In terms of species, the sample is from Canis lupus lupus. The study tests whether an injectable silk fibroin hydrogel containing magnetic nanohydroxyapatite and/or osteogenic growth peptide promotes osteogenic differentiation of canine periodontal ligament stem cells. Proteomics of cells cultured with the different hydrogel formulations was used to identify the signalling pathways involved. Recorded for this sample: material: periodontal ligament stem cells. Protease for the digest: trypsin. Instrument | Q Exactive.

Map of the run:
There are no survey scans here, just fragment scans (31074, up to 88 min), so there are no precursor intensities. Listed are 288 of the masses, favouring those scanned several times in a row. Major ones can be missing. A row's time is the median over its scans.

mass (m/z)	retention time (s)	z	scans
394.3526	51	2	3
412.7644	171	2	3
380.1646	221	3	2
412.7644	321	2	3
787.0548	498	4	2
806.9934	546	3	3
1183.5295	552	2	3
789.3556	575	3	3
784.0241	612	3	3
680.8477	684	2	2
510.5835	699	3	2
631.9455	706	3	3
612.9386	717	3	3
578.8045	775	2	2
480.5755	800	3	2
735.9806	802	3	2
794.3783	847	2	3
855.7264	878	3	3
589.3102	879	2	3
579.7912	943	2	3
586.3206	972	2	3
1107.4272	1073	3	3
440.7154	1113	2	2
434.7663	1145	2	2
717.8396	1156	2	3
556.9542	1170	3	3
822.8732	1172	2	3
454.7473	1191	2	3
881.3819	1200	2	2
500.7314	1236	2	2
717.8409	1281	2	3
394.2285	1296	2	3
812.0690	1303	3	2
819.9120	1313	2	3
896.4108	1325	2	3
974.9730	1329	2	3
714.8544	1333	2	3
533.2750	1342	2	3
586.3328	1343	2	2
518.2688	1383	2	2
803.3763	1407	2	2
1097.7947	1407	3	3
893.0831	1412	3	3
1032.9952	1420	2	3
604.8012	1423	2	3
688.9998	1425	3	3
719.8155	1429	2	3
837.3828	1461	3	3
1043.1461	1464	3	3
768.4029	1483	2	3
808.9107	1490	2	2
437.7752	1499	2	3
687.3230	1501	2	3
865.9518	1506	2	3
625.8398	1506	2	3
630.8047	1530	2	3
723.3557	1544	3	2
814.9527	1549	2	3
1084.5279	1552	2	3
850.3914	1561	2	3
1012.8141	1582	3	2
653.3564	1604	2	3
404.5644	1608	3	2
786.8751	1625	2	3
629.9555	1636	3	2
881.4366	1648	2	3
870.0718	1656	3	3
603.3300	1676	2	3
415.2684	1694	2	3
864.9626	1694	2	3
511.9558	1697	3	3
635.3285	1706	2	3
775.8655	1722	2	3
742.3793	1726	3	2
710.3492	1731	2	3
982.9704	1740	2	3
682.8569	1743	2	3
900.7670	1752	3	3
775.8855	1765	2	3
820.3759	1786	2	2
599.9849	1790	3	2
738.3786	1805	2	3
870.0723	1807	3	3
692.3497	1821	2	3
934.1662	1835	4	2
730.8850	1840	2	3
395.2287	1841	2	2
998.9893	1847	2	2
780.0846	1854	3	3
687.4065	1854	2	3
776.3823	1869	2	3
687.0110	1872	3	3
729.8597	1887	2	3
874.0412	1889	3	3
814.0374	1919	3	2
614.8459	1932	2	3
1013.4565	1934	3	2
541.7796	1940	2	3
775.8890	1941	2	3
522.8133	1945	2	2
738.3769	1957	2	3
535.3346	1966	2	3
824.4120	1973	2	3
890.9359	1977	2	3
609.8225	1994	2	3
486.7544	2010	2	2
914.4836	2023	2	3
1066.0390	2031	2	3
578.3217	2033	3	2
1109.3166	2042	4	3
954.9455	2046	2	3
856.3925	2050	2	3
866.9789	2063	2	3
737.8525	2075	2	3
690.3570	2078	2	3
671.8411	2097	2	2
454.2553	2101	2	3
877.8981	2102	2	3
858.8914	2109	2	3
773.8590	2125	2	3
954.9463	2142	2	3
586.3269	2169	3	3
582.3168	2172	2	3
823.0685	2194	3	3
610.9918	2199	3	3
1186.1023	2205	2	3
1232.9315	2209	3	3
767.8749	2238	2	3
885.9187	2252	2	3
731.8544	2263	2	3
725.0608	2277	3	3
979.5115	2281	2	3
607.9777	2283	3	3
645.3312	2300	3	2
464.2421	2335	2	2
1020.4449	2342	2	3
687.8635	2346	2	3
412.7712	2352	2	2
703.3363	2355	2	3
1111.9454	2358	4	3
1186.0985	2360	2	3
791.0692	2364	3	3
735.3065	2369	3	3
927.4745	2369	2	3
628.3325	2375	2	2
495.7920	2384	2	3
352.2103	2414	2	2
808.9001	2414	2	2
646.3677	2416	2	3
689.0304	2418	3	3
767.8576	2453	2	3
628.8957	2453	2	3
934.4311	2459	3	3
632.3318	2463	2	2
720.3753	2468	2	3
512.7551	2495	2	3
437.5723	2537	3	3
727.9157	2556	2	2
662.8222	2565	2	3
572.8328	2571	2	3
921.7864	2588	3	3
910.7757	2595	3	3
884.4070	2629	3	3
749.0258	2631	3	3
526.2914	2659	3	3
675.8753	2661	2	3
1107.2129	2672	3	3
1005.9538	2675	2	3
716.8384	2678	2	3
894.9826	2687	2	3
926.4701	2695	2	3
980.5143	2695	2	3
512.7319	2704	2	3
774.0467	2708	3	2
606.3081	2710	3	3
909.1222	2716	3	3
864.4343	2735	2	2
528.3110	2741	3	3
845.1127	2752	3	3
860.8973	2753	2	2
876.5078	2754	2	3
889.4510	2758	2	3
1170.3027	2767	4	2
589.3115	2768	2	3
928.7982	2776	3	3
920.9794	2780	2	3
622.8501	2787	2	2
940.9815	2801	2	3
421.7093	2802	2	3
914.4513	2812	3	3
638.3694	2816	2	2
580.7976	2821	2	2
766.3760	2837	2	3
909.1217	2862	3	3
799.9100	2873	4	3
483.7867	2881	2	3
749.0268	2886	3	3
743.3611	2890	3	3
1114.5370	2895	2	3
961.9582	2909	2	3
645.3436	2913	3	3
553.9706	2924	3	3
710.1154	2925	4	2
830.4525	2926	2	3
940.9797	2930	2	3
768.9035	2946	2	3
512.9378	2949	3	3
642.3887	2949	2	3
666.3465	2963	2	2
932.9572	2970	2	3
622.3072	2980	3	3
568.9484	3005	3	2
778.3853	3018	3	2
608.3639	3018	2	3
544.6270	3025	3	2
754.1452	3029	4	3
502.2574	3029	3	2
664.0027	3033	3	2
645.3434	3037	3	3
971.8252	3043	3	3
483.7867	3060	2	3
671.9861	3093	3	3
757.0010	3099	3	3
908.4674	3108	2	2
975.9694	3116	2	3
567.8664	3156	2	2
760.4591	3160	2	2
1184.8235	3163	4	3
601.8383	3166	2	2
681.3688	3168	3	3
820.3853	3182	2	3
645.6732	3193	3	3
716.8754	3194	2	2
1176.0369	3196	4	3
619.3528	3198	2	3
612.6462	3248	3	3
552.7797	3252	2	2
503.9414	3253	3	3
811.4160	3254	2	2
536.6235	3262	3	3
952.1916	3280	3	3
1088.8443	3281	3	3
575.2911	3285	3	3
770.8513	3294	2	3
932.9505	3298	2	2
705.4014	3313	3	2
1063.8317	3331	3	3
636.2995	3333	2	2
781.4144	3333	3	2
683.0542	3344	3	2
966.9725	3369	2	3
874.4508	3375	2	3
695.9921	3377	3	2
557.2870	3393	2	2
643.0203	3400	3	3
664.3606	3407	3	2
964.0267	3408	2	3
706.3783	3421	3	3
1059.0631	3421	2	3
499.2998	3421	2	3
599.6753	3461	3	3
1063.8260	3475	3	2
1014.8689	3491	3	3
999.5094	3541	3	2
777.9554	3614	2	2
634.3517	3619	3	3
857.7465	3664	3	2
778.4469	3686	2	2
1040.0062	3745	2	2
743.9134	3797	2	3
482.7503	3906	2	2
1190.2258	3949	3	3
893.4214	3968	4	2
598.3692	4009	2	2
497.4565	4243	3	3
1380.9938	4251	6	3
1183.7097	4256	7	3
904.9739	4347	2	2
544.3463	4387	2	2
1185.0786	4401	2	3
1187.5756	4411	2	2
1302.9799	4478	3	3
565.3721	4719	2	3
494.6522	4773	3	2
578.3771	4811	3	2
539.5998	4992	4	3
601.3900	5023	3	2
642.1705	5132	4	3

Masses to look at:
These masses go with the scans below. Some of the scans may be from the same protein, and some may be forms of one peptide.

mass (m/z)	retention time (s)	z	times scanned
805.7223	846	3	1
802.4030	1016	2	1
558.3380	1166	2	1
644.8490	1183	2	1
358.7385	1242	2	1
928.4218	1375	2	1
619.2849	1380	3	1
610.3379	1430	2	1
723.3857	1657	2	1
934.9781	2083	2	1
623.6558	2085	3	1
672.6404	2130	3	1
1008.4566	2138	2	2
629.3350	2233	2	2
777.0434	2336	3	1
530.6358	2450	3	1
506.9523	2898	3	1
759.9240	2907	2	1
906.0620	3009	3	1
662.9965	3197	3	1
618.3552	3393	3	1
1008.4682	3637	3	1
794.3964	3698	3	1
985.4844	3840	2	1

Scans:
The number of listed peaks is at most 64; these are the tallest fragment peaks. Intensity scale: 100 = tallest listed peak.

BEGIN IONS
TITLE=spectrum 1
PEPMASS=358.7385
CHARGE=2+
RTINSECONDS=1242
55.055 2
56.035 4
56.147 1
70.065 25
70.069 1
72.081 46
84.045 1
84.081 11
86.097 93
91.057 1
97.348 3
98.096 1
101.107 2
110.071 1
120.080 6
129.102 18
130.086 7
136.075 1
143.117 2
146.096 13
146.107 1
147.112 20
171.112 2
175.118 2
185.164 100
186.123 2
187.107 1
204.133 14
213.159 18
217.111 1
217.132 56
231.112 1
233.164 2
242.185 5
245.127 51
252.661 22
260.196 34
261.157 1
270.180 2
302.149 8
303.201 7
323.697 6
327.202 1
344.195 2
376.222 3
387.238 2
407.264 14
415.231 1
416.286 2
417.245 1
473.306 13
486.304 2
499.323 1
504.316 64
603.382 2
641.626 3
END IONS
Sequence: unidentified

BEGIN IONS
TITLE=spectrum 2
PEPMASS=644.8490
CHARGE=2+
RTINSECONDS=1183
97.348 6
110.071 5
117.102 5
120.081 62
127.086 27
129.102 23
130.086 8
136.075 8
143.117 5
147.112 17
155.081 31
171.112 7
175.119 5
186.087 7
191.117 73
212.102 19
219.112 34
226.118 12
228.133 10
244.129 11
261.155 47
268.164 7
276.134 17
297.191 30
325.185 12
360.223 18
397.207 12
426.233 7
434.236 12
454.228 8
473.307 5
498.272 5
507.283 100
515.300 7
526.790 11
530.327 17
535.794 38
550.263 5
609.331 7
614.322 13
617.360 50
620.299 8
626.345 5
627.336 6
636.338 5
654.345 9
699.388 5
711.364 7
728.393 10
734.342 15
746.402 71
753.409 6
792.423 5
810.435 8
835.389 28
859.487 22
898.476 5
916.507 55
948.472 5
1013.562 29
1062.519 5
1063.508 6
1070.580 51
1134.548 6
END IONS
Sequence: AFGPGLESGLVNK
Estimated probability: 99%
Annotation: 507.283 y10^2, 191.117 a2, 746.402 y7, 120.081 imm. F, 916.507 y9, 1070.580 y11, 617.360 y6, 261.155 y2, 535.794 y11^2, 219.112 b2, 155.081 int. GP, 1013.562 y10, 127.086 int. GP-28, 129.102 y1-18, 859.487 y8, 212.102 int. GPG, 360.223 y3, 276.134 b3, 147.112 y1, 530.327 y5, 397.207 int. PGLE, 325.185 int. GPGL, 526.790 y11-18^2, 244.129 y2-17, 728.393 y7-18, 130.086 y1-17, 609.331 y12^2, 171.112 int. GL, 268.164 int. PGL, 143.117 int. GL-28, 473.307 y4, 636.338 p-17^2
Apparently also in the isolation window: VQNATLAVANITNADSATR [z=3] - 175.119 y1, 228.133 b2, 434.236 y4, 620.299 y6, 734.342 y7, 835.389 y8, 948.472 y9, 1062.519 y10

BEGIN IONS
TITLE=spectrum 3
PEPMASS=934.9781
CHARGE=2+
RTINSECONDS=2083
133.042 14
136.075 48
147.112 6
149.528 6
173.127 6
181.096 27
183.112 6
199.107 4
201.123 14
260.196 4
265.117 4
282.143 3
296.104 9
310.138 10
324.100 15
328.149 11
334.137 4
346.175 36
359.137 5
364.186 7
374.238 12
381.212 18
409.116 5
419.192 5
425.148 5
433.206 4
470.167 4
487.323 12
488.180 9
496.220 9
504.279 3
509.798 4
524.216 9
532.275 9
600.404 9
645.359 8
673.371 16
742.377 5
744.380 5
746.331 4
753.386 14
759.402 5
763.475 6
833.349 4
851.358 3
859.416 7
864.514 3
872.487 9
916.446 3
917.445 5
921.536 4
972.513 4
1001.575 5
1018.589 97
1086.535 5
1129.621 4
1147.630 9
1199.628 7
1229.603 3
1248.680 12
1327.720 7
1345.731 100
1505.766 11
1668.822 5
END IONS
Sequence: VTYC[Carbamidomethyl]PTEPGTYIINIK
Estimated probability: 99%
Annotation: 1345.731 y12, 1018.589 y9, 136.075 imm. Y, 346.175 b3-18, 181.096 int. PT-18, 673.371 y12^2, 324.100 int. YC[Carbamidomethyl], 201.123 b2, 133.042 imm. C(cam), 753.386 y13^2, 487.323 y4, 1248.680 y11, 374.238 y3, 328.149 int. PTE, 1505.766 y13, 310.138 int. PTE-18, 296.104 int. YC[Carbamidomethyl]-28, 1147.630 y10, 532.275 int. PGTYI, 600.404 y5, 488.180 int. C[Carbamidomethyl]PTE, 496.220 a4, 524.216 b4, 645.359 int. PGTYII, 1327.720 y12-18, 364.186 b3, 183.112 b2-18, 173.127 a2, 147.112 y1, 763.475 y6, 425.148 int. TYC[Carbamidomethyl], 744.380 y13-18^2, 359.137 int. C[Carbamidomethyl]PT, 419.192 int. PGTY, 1668.822 y14, 199.107 int. PT, 1129.621 y10-18, 260.196 y2, 509.798 y9^2, 265.117 int. TY, 833.349 b7-18, 921.536 y8, 864.514 y7, 504.279 int. YIIN, 851.358 b7

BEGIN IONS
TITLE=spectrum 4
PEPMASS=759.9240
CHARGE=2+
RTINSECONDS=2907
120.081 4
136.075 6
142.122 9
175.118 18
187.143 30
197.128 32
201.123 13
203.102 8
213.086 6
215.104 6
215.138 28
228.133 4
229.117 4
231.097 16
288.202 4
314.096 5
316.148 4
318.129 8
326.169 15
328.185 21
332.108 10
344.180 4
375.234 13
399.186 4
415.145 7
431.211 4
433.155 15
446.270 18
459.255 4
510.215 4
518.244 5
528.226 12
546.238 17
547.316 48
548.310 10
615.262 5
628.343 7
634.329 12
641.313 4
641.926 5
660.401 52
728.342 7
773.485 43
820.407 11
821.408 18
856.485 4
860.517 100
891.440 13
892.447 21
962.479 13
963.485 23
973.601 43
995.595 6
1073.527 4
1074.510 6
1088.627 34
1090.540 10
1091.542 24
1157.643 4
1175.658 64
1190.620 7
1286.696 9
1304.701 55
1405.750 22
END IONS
Sequence: ITESDLSLLTASIR
Estimated probability: 99%
Annotation: 860.517 y8, 1175.658 y11, 1304.701 y12, 660.401 y6, 547.316 y5, 973.601 y9, 773.485 y7, 1088.627 y10, 197.128 b2-18, 187.143 a2, 215.138 b2, 1405.750 y13, 446.270 y4, 175.118 y1, 546.238 b5, 231.097 int. TE, 326.169 b3-18, 433.155 int. TESD, 201.123 int. LS, 375.234 y3, 528.226 b5-18, 332.108 int. ESD, 1286.696 y12-18, 318.129 int. TES, 203.102 int. TE-28, 728.342 b7-18, 213.086 int. TE-18, 314.096 int. ESD-18, 518.244 a5, 1157.643 y11-18, 229.117 int. DL, 431.211 b4, 288.202 y2, 316.148 int. SDL, 344.180 b3, 641.313 b6-18

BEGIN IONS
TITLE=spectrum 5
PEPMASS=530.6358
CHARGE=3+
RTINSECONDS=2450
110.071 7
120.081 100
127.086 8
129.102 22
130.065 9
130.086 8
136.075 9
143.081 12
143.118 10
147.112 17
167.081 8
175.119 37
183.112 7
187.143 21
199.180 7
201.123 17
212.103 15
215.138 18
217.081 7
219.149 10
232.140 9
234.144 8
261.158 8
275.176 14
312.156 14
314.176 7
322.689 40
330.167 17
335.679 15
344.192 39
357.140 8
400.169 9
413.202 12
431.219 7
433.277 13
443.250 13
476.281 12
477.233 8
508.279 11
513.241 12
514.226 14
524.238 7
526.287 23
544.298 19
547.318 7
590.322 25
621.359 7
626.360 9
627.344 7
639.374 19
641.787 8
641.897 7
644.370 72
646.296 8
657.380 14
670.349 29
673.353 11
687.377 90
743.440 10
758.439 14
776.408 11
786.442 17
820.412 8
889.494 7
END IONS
Sequence: LTLDTIFVPNTGK[Carbamyl]K
Estimated probability: 85%
Other candidates: anything else, 15%
Annotation: 120.081 imm. F, 687.377 y6, 344.192 y6^2, 670.349 y6-17, 590.322 y5, 526.287 b5-18, 129.102 y1-18, 187.143 a2, 544.298 b5, 639.374 b6-18, 215.138 b2, 786.442 y7, 330.167 int. TLD, 147.112 y1, 335.679 y6-17^2, 212.103 int. PN, 657.380 b6, 312.156 int. TLD-18, 443.250 b4, 476.281 y4, 261.158 int. IF, 477.233 int. DTIF, 130.086 y1-17, 217.081 int. DT

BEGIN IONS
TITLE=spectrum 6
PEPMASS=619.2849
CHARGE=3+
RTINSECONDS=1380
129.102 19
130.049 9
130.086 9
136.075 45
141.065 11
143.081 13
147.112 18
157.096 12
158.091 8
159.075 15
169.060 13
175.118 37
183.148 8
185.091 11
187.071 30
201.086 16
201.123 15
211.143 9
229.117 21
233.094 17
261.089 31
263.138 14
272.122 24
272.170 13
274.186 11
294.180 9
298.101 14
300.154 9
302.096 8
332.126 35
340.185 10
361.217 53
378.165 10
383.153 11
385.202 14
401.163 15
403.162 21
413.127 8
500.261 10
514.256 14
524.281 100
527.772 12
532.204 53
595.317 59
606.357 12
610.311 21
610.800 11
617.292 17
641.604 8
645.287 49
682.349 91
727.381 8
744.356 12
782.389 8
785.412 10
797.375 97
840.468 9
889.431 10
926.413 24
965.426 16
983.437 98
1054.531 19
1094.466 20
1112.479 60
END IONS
Sequence: MEAAEIVEGEDSAYSVR
Estimated probability: 99%
Annotation: 524.281 y4, 983.437 y9, 797.375 y7, 682.349 y6, 1112.479 y10, 595.317 y5, 361.217 y3, 532.204 b5, 645.287 b6, 136.075 imm. Y, 175.118 y1, 332.126 b3, 261.089 b2, 187.071 int. EG, 272.122 int. EAA, 926.413 y8, 403.162 b4, 229.117 int. VE, 1094.466 y10-18, 233.094 a2, 617.292 a6, 965.426 y9-18, 201.086 int. EA, 201.123 int. VE-28, 159.075 int. SA, 401.163 int. EAAE, 143.081 int. AA, 169.060 int. EG-18, 744.356 b7, 141.065 int. SA-18, 274.186 y2, 302.096 int. GED, 158.091 y1-17

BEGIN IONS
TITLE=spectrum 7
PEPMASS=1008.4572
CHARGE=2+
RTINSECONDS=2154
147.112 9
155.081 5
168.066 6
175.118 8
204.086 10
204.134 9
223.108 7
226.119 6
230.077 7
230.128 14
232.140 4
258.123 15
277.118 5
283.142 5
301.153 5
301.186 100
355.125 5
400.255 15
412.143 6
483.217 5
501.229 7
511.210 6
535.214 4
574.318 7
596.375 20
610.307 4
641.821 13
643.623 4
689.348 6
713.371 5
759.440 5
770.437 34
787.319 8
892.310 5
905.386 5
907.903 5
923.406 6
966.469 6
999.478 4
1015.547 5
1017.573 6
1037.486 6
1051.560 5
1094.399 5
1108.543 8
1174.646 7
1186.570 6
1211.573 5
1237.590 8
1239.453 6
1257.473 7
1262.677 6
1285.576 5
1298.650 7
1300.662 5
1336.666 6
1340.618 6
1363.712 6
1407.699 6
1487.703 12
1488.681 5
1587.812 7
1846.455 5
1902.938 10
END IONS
Sequence: EAGDGVFEC[Carbamidomethyl]EYYPVVPGK
Estimated probability: 99%
Annotation: 301.186 y3, 596.375 y6, 400.255 y4, 204.134 y2, 147.112 y1, 787.319 b8-18, 230.077 int. GDG, 1257.473 b11, 1340.618 y11, 412.143 b5-18, 511.210 b6-18, 1239.453 b11-18, 1211.573 y10, 355.125 b4-18, 155.081 int. PG, 277.118 int. FE, 1094.399 b10, 759.440 y7

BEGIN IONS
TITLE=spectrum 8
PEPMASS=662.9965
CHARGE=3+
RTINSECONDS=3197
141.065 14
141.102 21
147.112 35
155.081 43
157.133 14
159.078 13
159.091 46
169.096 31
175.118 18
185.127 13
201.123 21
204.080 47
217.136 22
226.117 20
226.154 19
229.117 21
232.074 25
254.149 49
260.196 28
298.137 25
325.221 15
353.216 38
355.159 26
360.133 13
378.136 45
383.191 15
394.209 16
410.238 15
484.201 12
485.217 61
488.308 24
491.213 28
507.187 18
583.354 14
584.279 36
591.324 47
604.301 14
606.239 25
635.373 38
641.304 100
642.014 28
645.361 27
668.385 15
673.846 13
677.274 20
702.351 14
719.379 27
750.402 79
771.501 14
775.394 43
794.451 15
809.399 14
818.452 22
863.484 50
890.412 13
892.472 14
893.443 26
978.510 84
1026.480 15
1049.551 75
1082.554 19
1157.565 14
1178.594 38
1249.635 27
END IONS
Sequence: C[Carbamidomethyl]APGVVGPAEADIDFDIIK
Estimated probability: 90%
Annotation: 641.304 b7, 978.510 y8, 750.402 y6, 1049.551 y9, 485.217 b5, 863.484 y7, 254.149 int. PGV, 204.080 a2, 155.081 int. PG, 1178.594 y10, 635.373 y5, 353.216 int. PGVV, 584.279 b6, 147.112 y1, 169.096 int. AP, 260.196 y2, 491.213 int. DIDF, 1249.635 y11, 355.159 int. GPAE, 232.074 b2, 298.137 int. PAE, 488.308 y4, 229.117 int. DI, 141.102 int. AP-28, 201.123 int. DI-28, 226.117 int. APG, 410.238 int. PGVVG, 809.399 b9, 702.351 y13^2, 673.846 y12^2, 484.201 int. PAEAD

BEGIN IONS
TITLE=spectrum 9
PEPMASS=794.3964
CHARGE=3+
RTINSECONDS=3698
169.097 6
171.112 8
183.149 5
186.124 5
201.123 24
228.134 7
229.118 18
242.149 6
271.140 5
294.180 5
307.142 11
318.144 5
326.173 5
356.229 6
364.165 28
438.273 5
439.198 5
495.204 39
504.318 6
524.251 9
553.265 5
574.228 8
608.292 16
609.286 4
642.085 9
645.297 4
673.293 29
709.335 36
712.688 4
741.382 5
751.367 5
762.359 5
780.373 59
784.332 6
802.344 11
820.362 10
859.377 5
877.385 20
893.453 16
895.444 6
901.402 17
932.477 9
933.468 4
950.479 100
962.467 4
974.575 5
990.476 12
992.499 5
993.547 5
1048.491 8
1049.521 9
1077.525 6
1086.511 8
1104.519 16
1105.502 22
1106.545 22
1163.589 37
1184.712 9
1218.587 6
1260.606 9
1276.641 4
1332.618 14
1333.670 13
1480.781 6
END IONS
Sequence: VEPGSTC[Carbamidomethyl]AVFGLGGVGLATIMGC[Carbamidomethyl]K
Estimated probability: 99%
Annotation: 950.479 y9, 780.373 y7, 495.204 y4, 1163.589 y12, 709.335 y6, 364.165 y3, 201.123 a2, 1105.502 b11, 229.118 b2, 901.402 b9, 608.292 y5, 893.453 y8, 1332.618 b14, 1333.670 y14, 802.344 b8, 307.142 y2, 932.477 y9-18, 171.112 int. AV, 1048.491 b10, 574.228 int. PGSTC[Carbamidomethyl]A, 228.134 int. GLG, 784.332 b8-18, 1480.781 y15, 242.149 int. GLA, 1218.587 b12, 271.140 int. GGVG, 762.359 y7-18, 553.265 b6-18, 326.173 b3, 933.468 y9-17

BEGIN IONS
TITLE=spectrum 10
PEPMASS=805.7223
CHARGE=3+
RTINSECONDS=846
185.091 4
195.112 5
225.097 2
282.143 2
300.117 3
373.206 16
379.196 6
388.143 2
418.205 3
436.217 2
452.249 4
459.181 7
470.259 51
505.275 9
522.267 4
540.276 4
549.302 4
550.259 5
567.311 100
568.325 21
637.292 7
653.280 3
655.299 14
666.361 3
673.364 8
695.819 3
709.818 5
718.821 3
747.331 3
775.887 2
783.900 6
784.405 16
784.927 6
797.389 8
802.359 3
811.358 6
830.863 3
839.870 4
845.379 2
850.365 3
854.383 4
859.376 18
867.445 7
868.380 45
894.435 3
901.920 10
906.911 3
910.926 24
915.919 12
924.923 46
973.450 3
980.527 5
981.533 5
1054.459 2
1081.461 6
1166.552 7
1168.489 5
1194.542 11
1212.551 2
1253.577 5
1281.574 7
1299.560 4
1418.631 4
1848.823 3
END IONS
Sequence: ETSLHSPSNTSASHGQGGIPPPSGI
Estimated probability: 90%
Annotation: 567.311 y6, 470.259 y5, 924.923 b19^2, 868.380 b18^2, 859.376 b18-18^2, 373.206 y4, 655.299 b6, 915.919 b19-18^2, 1194.542 b12-18, 637.292 b6-18, 1281.574 b13-18, 379.196 int. PPPS, 811.358 b16^2, 195.112 int. PP, 709.818 b14-18^2, 550.259 b5-18, 549.302 y6-18, 185.091 int. SP, 1418.631 b14-18, 839.870 b17^2, 452.249 y5-18, 802.359 b16-18^2, 747.331 b15^2, 830.863 b17-18^2, 300.117 b3-18, 973.450 b20^2, 1848.823 b19, 718.821 b14^2, 225.097 int. HS, 282.143 int. PPS, 436.217 int. PPPSG, 1212.551 b12

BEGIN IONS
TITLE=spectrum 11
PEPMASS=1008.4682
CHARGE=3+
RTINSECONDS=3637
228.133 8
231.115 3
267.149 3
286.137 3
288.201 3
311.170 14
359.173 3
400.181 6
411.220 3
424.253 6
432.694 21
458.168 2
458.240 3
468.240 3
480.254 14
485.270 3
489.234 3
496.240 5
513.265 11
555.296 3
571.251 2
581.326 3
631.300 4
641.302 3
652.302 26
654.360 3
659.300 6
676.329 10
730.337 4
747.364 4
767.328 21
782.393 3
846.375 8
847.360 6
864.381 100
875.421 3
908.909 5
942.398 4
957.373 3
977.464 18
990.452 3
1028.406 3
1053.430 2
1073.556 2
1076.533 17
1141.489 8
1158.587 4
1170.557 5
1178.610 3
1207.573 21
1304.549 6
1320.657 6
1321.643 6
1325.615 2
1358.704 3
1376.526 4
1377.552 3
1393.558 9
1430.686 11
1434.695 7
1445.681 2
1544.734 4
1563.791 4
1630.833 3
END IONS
Sequence: GDLNLYAQDADGC[Carbamidomethyl]PVNIMVIPN[Deamidated]GDGTFR
Estimated probability: 99%
Annotation: 864.381 y8, 652.302 y6, 767.328 y7, 1207.573 y11, 432.694 y8^2, 977.464 y9, 1076.533 y10, 480.254 y4, 311.170 int. PVN, 513.265 b5, 676.329 b6, 1393.558 b13, 228.133 int. LN, 846.375 y8-18, 1434.695 y13, 424.253 int. PVNI, 1320.657 y12, 400.181 b4, 847.360 y8-17, 659.300 b6-17, 496.240 b5-17, 747.364 b7, 1376.526 b13-17, 730.337 b7-17, 875.421 b8, 1630.833 y15, 286.137 b3, 555.296 int. PVNIM, 458.240 int. VNIM, 654.360 int. PVNIMV, 485.270 a5, 359.173 int. NIM, 990.452 b9, 489.234 y9^2, 231.115 int. MV

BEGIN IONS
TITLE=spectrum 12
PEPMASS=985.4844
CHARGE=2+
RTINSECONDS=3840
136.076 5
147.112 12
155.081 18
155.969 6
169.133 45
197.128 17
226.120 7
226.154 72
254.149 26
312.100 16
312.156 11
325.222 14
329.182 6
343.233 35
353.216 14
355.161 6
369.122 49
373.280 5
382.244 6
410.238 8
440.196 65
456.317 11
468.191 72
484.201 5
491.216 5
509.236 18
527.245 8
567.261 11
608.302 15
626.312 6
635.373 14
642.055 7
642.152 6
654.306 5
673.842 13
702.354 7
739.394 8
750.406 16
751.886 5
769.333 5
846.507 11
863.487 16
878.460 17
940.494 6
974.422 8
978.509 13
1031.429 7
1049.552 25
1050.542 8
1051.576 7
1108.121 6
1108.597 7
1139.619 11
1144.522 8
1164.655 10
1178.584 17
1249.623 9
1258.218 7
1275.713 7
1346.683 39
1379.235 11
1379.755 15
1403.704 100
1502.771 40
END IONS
Compared with scan 8, this peptide measures about 17.01 Da lighter. Recurring here: that scan's y6, y7, y8, y9, y10, y11, y12^2 and y13^2. Shifted by that mass: scan 8's b6 to 567.261.
Sequence: C[Pyro-carbamidomethyl]APGVVGPAEADIDFDIIK
Estimated probability: 75%
Other candidates: anything else, 25%
Annotation: 1403.704 y13, 468.191 b5, 440.196 a5, 369.122 b4, 1502.771 y14, 1346.683 y12, 254.149 int. PGV, 1049.552 y9, 155.081 int. PG, 1178.584 y10, 878.460 y17^2, 312.100 b3, 750.406 y6, 863.487 y7, 353.216 int. PGVV, 635.373 y5, 673.842 y12^2, 978.509 y8, 147.112 y1, 567.261 b6, 1249.623 y11, 410.238 int. PGVVG, 702.354 y13^2, 226.120 int. APG, 355.161 int. GPAE, 373.280 y3, 484.201 int. PAEAD, 491.216 int. DIDF, 751.886 y14^2

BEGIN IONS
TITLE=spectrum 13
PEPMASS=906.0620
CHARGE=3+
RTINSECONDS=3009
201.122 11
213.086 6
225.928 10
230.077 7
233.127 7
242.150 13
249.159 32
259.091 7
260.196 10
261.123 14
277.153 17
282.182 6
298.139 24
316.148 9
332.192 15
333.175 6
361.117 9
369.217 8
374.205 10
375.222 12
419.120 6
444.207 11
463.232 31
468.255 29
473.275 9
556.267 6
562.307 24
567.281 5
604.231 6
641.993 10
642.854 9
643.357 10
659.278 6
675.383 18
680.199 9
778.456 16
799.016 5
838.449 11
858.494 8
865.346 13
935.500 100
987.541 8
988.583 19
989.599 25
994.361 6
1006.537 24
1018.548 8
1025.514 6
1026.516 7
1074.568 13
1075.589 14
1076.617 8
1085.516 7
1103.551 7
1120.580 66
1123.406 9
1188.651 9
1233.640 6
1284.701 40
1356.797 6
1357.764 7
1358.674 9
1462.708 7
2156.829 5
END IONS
Sequence: DSLQC[Carbamidomethyl]TC[Carbamidomethyl]EEMNDINAPYLVMGQK
Estimated probability: 99%
Annotation: 935.500 y8, 1120.580 y10, 249.159 int. YL-28, 463.232 y4, 468.255 y8^2, 1006.537 y9, 562.307 y5, 298.139 b3-18, 675.383 y6, 277.153 int. YL, 332.192 y3, 261.123 int. PY, 242.150 int. LQ, 444.207 b4, 201.122 int. SL, 838.449 y7, 374.205 int. PYL, 316.148 b3, 1123.406 b9, 473.275 int. PYLV, 361.117 int. MND, 233.127 int. PY-28, 259.091 int. EE, 1103.551 y10-17, 230.077 int. ND, 994.361 b8, 419.120 int. C[Carbamidomethyl]EE, 604.231 b5

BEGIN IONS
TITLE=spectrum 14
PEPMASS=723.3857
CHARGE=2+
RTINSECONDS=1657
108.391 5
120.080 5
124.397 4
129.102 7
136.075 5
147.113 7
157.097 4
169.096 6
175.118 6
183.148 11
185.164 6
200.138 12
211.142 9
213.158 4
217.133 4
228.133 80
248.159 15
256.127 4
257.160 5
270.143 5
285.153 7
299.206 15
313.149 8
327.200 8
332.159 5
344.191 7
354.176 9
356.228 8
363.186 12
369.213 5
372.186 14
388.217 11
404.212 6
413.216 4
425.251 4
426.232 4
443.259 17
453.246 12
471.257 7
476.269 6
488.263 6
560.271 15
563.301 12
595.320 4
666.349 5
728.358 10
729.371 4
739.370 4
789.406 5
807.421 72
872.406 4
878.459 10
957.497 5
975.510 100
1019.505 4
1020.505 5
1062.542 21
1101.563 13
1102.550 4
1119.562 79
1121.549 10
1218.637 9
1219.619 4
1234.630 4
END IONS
Sequence: GGLVGSPAPFSIDTK
Estimated probability: 99%
Annotation: 975.510 y9, 228.133 b3, 1119.562 y11, 807.421 y7, 1062.542 y10, 443.259 a6, 560.271 int. PFSID, 248.159 y2, 299.206 a4, 200.138 a3, 363.186 y3, 453.246 b6-18, 563.301 y5, 878.459 y8, 1218.637 y12, 327.200 b4, 313.149 int. GSPA, 147.113 y1, 129.102 y1-18, 471.257 b6, 185.164 int. LV-28, 488.263 y9^2, 169.096 int. PA, 476.269 y4, 404.212 y7^2, 332.159 int. PFS, 120.080 imm. F, 789.406 y7-18, 957.497 y9-18, 213.158 int. LV, 157.097 int. VG, 413.216 int. PAPF, 256.127 int. SPA

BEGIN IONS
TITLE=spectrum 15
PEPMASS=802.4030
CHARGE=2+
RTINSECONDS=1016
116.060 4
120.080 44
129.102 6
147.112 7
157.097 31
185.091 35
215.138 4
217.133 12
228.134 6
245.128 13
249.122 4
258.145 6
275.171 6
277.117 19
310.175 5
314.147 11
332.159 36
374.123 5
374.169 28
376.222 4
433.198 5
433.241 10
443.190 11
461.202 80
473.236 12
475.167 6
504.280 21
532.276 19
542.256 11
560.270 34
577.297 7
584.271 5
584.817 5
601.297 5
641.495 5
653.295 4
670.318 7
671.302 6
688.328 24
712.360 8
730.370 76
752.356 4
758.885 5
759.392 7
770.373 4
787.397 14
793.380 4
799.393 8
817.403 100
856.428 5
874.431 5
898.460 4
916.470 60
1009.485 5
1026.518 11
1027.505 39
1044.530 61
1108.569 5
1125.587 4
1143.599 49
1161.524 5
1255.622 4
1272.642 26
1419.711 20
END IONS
Sequence: SPFEVQVSPEAGTQK
Estimated probability: 99%
Annotation: 817.403 y8, 461.202 b4, 730.370 y7, 1044.530 y10, 916.470 y9, 1143.599 y11, 120.080 imm. F, 1027.505 y10-17, 332.159 b3, 185.091 b2, 560.270 b5, 157.097 a2, 374.169 int. PFE, 1272.642 y12, 688.328 b6, 504.280 y5, 1419.711 y13, 532.276 a5, 277.117 int. FE, 787.397 b7, 245.128 int. PF, 473.236 int. PFEV, 217.133 int. PF-28, 542.256 b5-18, 443.190 b4-18, 1026.518 y10-18, 314.147 b3-18, 433.241 y4, 799.393 y8-18, 712.360 y7-18, 147.112 y1, 759.392 y14^2 isotope, 670.318 b6-18, 671.302 b6-17, 129.102 y1-18, 228.134 int. VQ, 275.171 y2, 258.145 y2-17, 758.885 y14^2, 584.271 int. PEAGTQ, 601.297 int. PFEVQ, 874.431 b8, 376.222 y3, 249.122 int. FE-28, 898.460 y9-18, 1125.587 y11-18, 770.373 b7-17, 1255.622 y12-17

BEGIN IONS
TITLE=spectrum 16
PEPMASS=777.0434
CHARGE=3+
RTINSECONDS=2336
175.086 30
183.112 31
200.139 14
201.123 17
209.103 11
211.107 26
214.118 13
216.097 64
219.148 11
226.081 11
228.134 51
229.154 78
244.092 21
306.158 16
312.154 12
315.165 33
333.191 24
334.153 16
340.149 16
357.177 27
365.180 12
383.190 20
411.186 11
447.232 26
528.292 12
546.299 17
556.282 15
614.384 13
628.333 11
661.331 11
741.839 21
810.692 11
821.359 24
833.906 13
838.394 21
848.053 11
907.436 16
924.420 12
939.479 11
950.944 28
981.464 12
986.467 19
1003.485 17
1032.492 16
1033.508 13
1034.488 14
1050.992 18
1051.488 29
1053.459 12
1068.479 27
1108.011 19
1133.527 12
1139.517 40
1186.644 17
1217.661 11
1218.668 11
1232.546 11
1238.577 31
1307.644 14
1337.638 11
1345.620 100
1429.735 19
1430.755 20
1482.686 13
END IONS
Sequence: LNEASFLAHPDVNVC[Carbamidomethyl]DVNWK via the M+1 peak
Estimated probability: 99%
Annotation: 1345.620 y11, 228.134 b2, 1051.488 y18^2 isotope, 950.944 y16^2, 357.177 b3, 211.107 b2-17, 447.232 y3, 333.191 y2, 821.359 y6, 741.839 y12^2, 986.467 y17^2, 1108.011 y19^2, 1050.992 y18^2, 546.299 y4, 907.436 y15^2, 340.149 b3-17, 200.139 a2, 1482.686 y12, 833.906 y14^2, 1133.527 y9, 528.292 y4-18, 312.154 int. PDV, 661.331 y5, 411.186 y6^2

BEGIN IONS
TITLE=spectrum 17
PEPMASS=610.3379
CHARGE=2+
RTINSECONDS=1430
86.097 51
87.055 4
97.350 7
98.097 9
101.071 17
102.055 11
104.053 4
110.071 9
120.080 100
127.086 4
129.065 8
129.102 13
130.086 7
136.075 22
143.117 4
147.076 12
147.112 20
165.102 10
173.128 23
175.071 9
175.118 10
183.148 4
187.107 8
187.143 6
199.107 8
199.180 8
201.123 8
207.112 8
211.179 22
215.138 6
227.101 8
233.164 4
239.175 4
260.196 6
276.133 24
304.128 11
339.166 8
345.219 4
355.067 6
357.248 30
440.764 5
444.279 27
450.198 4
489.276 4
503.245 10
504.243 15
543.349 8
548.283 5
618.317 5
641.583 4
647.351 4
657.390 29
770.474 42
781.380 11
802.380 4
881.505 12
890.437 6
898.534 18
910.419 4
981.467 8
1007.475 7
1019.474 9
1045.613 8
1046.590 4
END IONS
Sequence: SSFQLNVSPLK
Estimated probability: 99%
Annotation: 120.080 imm. F, 86.097 imm. L/I, 770.474 y7, 357.248 y3, 657.390 y6, 444.279 y4, 276.133 int. FQ, 147.112 y1, 898.534 y8, 101.071 imm. Q, 129.102 y1-18, 881.505 y8-17, 147.076 a2, 304.128 b3-18, 175.071 b2, 187.107 int. VS, 543.349 y5, 130.086 y1-17, 260.196 y2, 440.764 y8-18^2, 450.198 b4, 87.055 imm. N

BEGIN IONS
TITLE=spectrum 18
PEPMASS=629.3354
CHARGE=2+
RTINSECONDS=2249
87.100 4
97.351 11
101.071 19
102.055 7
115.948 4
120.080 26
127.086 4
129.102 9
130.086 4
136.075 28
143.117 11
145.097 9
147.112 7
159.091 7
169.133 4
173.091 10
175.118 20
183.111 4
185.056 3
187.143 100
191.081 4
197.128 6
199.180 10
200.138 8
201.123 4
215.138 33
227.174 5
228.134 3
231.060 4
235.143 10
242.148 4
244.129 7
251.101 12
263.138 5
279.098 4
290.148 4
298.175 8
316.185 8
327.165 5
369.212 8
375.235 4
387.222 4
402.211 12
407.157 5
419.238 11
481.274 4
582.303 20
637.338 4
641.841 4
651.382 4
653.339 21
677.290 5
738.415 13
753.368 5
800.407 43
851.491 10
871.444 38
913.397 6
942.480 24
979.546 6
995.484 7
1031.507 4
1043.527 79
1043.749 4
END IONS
Sequence: TITAAFAYPFR
Estimated probability: 99%
Annotation: 187.143 a2, 1043.527 y9, 800.407 y6, 871.444 y7, 215.138 b2, 136.075 imm. Y, 120.080 imm. F, 942.480 y8, 653.339 y5, 175.118 y1, 582.303 y4, 402.211 y3-17, 419.238 y3, 173.091 int. TA, 145.097 int. TA-28, 369.212 b4-18, 298.175 b3-18, 316.185 b3, 244.129 int. TAA, 197.128 b2-18, 387.222 b4, 290.148 int. AAF

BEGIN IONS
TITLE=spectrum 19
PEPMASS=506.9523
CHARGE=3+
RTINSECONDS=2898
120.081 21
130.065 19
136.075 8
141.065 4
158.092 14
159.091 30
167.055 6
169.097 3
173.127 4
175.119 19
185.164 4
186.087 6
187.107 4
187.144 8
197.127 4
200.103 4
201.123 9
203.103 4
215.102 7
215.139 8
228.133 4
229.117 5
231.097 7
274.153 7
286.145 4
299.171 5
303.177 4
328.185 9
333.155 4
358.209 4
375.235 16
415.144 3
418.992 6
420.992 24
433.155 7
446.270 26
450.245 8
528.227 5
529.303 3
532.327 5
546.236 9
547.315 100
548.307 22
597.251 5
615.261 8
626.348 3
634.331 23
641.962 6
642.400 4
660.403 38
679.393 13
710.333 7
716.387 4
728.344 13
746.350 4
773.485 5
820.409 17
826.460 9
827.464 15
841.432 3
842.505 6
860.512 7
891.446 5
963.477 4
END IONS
Same neutral mass as scan 4, in a different charge state and at about the same time. Recurring here: scan 4's b5, y1, y3, y4, y5, y6, y7 and y8.
Sequence: ITESDLSLLTASIR
Estimated probability: 99%
Annotation: 547.315 y5, 660.403 y6, 446.270 y4, 175.119 y1, 375.235 y3, 158.092 y1-17, 728.344 b7-18, 546.236 b5, 201.123 int. LS, 215.139 b2, 187.144 a2, 433.155 int. TESD, 231.097 int. TE, 860.512 y8, 842.505 y8-18, 528.227 b5-18, 773.485 y7, 229.117 int. DL, 746.350 b7, 197.127 b2-18, 642.400 y6-18, 173.127 int. LS-28, 203.103 int. TE-28, 358.209 y3-17, 529.303 y5-18, 841.432 b8-18

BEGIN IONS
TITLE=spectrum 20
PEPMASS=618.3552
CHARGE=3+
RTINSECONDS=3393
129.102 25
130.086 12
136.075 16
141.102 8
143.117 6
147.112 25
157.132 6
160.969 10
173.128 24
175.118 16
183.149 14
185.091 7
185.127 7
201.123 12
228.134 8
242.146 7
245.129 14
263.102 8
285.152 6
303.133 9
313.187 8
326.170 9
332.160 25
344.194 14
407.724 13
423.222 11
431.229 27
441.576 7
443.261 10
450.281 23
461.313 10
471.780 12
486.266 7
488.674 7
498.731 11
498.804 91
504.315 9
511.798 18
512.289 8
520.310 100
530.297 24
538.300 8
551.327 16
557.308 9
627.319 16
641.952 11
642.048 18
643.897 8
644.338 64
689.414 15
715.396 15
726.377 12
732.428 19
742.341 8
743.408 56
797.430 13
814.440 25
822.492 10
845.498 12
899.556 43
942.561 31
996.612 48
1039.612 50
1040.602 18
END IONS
Sequence: SPFVVNVAPPLDLSK[Carbamyl]VK
Estimated probability: 90%
Annotation: 520.310 y9^2, 644.338 b6, 743.408 b7, 1039.612 y9, 942.561 y8, 431.229 b4, 147.112 y1, 814.440 b8, 332.160 b3, 129.102 y1-18, 530.297 b5, 173.128 int. LS-28, 732.428 y6, 511.798 y9-17^2, 627.319 b6-17, 715.396 y6-17, 344.194 int. PFV, 245.129 int. PF, 201.123 int. LS, 471.780 y8^2, 845.498 y7, 130.086 y1-17, 726.377 b7-17, 423.222 int. PPLD, 443.261 int. PFVV, 504.315 y4, 557.308 int. PFVVN, 326.170 int. PLD, 313.187 int. VVN, 512.289 b5-18, 185.091 b2

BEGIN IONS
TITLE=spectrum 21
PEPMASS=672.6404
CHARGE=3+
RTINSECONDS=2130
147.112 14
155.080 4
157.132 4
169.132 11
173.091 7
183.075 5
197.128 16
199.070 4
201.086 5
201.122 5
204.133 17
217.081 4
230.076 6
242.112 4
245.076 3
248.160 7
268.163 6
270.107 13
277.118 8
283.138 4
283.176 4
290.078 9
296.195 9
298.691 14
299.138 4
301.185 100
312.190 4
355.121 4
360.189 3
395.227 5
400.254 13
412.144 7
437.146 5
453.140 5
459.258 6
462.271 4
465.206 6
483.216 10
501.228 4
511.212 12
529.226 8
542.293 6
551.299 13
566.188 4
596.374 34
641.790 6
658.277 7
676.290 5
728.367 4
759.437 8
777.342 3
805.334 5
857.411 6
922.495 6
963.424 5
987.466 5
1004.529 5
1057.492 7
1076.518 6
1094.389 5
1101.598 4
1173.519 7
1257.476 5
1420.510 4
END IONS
The same neutral mass as scan 7, at another charge and at about the same time. The peaks in common include that scan's b11, y1, y2, y3, y4, y6 and y7.
Sequence: EAGDGVFEC[Carbamidomethyl]EYYPVVPGK
Estimated probability: 99%
Annotation: 301.185 y3, 596.374 y6, 204.133 y2, 197.128 int. PV, 147.112 y1, 298.691 y6^2, 400.254 y4, 511.212 b6-18, 169.132 int. PV-28, 296.195 int. PVV, 290.078 int. EC[Carbamidomethyl], 759.437 y7, 277.118 int. FE, 529.226 b6, 173.091 a2, 412.144 b5-18, 658.277 b7-18, 922.495 y8, 230.076 int. GDG, 459.258 int. YPVV, 676.290 b7, 201.086 b2, 437.146 int. FEC[Carbamidomethyl], 805.334 b8, 1257.476 b11, 453.140 int. C[Carbamidomethyl]EY, 183.075 b2-18, 283.176 y3-18, 155.080 int. PG, 355.121 b4-18, 501.228 a6, 566.188 int. FEC[Carbamidomethyl]E, 777.342 a8, 360.189 int. YPV

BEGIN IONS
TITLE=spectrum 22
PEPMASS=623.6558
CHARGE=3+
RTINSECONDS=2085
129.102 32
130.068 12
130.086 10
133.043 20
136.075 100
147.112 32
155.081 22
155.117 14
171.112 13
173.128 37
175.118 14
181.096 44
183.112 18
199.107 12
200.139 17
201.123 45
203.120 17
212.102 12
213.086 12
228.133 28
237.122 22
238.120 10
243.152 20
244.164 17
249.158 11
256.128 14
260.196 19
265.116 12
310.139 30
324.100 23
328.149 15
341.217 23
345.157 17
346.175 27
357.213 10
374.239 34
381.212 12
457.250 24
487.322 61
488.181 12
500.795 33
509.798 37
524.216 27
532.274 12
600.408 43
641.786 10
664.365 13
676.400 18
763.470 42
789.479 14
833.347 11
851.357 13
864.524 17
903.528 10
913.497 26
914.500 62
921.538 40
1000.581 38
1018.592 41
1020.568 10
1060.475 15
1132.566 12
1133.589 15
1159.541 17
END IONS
Same neutral mass as scan 3, in a different charge state and at about the same time. Recurring here: that scan's y3, y4, y5, y6, y7, y8, y9 and y9^2.
Sequence: VTYC[Carbamidomethyl]PTEPGTYIINIK
Estimated probability: 99%
Annotation: 136.075 imm. Y, 487.322 y4, 201.123 b2, 181.096 int. PT-18, 600.408 y5, 763.470 y6, 1018.592 y9, 921.538 y8, 1000.581 y9-18, 173.128 a2, 509.798 y9^2, 374.239 y3, 500.795 y9-18^2, 129.102 y1-18, 147.112 y1, 310.139 int. PTE-18, 228.133 int. IN, 524.216 b4, 346.175 b3-18, 324.100 int. YC[Carbamidomethyl], 341.217 int. IIN, 237.122 int. TY-28, 155.081 int. PG, 133.043 imm. C(cam), 260.196 y2, 183.112 b2-18, 864.524 y7, 200.139 int. IN-28, 244.164 y4^2, 328.149 int. PTE, 256.128 int. PGT, 171.112 int. PT-28, 664.365 y12-18^2, 851.357 b7, 265.116 int. TY, 488.181 int. C[Carbamidomethyl]PTE, 199.107 int. PT, 532.274 int. PGTYI, 833.347 b7-18, 357.213 y3-17, 238.120 int. PGT-18, 903.528 y8-18, 130.086 y1-17

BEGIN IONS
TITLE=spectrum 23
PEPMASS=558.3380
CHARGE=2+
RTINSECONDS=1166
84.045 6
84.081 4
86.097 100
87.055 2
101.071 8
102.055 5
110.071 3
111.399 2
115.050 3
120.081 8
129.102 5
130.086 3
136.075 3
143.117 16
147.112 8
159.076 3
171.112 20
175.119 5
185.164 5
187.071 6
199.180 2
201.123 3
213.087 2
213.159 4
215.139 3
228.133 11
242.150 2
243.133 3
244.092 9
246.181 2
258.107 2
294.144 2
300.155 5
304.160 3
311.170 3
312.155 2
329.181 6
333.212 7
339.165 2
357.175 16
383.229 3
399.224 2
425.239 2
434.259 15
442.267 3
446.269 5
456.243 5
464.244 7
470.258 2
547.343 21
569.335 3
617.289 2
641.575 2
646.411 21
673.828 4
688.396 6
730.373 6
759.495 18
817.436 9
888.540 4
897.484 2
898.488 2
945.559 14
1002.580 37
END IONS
Sequence: LGGELVITSVK
Estimated probability: 99%
Annotation: 86.097 imm. L/I, 1002.580 y10, 547.343 y5, 646.411 y6, 171.112 b2, 759.495 y7, 143.117 a2, 357.175 b4, 434.259 y4, 945.559 y9, 228.133 b3, 244.092 int. GGE, 147.112 y1, 333.212 y3, 329.181 a4, 187.071 int. GE, 84.045 imm. E-18, 185.164 int. LV-28, 300.155 int. GEL, 129.102 y1-18, 102.055 imm. E, 213.159 int. LV, 84.081 imm. K-17, 888.540 y8, 115.050 int. GG, 159.076 int. GE-28, 442.267 a5, 130.086 y1-17, 243.133 int. EL, 215.139 int. IT, 339.165 b4-18, 246.181 y2, 87.055 int. GG-28, 470.258 b5, 399.224 int. GELV

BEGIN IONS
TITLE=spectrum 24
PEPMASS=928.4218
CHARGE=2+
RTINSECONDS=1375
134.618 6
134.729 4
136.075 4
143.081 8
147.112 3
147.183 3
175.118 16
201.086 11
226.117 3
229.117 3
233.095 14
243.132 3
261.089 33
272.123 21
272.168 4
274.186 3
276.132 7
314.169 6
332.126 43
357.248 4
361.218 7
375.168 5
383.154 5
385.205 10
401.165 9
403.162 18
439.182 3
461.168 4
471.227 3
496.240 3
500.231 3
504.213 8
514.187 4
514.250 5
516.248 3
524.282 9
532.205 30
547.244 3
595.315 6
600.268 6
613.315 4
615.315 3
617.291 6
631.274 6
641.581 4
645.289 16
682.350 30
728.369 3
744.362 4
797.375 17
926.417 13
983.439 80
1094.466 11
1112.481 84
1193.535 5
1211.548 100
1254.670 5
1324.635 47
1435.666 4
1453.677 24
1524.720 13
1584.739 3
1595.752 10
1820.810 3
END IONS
Same neutral mass as scan 6, in a different charge state and at about the same time. Shared peaks include that scan's y3, y4, y5, y6, y7, y8, y9 and y10.
Sequence: MEAAEIVEGEDSAYSVR
Estimated probability: 99%
Annotation: 1211.548 y11, 1112.481 y10, 983.439 y9, 1324.635 y12, 332.126 b3, 261.089 b2, 682.350 y6, 532.205 b5, 1453.677 y13, 272.123 int. EAA, 403.162 b4, 797.375 y7, 175.118 y1, 645.289 b6, 233.095 a2, 1524.720 y14, 926.417 y8, 1094.466 y10-18, 201.086 int. EA, 385.205 int. AAEI, 1595.752 y15, 524.282 y4, 401.165 int. EAAE, 504.213 a5, 143.081 int. AA, 361.218 y3, 595.315 y5, 314.169 int. AEI, 617.291 a6, 375.168 a4, 1193.535 y11-18, 1435.666 y13-18, 744.362 b7, 136.075 imm. Y, 229.117 int. VE, 243.132 int. EI, 274.186 y2

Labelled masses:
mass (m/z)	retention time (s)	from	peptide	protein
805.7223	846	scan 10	ETSLHSPSNTSASHGQGGIPPPSGI	MARVEL domain-containing protein (A0A8C0SL08)
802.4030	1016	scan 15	SPFEVQVSPEAGTQK	FLNC
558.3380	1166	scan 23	LGGELVITSVK	SFRP2
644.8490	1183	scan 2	AFGPGLESGLVNK	FLNC
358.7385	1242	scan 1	no label	-
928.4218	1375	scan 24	MEAAEIVEGEDSAYSVR	FLNC
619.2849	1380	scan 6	MEAAEIVEGEDSAYSVR	FLNC
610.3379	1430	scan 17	SSFQLNVSPLK	MARVEL domain-containing protein (A0A8C0SL08)
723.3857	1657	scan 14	GGLVGSPAPFSIDTK	FLNC
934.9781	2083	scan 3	VTYC[Carbamidomethyl]PTEPGTYIINIK	FLNC
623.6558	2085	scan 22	VTYC[Carbamidomethyl]PTEPGTYIINIK	FLNC
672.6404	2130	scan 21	EAGDGVFEC[Carbamidomethyl]EYYPVVPGK	FLNC
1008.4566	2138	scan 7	EAGDGVFEC[Carbamidomethyl]EYYPVVPGK	FLNC
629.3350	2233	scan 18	TITAAFAYPFR	MARVEL domain-containing protein (A0A8C0SL08)
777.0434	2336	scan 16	LNEASFLAHPDVNVC[Carbamidomethyl]DVNWK via the M+1 peak	MARVEL domain-containing protein (A0A8C0SL08)
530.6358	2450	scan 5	LTLDTIFVPNTGK[Carbamyl]K	Non-selective voltage-gated ion channel VDAC3 (A0A8P0NVA2)
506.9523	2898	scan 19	ITESDLSLLTASIR	FLNC
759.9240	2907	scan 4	ITESDLSLLTASIR	FLNC
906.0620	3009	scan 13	DSLQC[Carbamidomethyl]TC[Carbamidomethyl]EEMNDINAPYLVMGQK	SFRP2
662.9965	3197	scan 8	C[Carbamidomethyl]APGVVGPAEADIDFDIIK	FLNC
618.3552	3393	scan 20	SPFVVNVAPPLDLSK[Carbamyl]VK	FLNC
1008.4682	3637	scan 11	GDLNLYAQDADGC[Carbamidomethyl]PVNIMVIPN[Deamidated]GDGTFR	FLNC
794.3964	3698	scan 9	VEPGSTC[Carbamidomethyl]AVFGLGGVGLATIMGC[Carbamidomethyl]K	ADH5
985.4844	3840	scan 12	C[Pyro-carbamidomethyl]APGVVGPAEADIDFDIIK (uncertain)	FLNC, if the peptide is right

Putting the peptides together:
- Scans 2, 3, 4, 6, 7, 8, 11, 14, 15, 19, 20, 21, 22 and 24: 10 peptides of Filamin C (FLNC, A0A8C0SKS1). These scans cover residues 528-545, 560-574, 701-728, 806-824, 955-971, 1075-1089, 1356-1368, 1964-1977, 2093-2108 and 2256-2272 of its 2720 residues. Scan 12 may belong here too.
- Scans 10, 16, 17 and 18: 4 peptides of MARVEL domain-containing protein (A0A8C0SL08). These scans cover residues 195-205, 247-277 and 409-433 of its 433 residues.
- Scans 13 and 23: 2 peptides of Secreted frizzled-related protein 2 (SFRP2, Q863H1). These scans cover residues 240-273 of its 294 residues.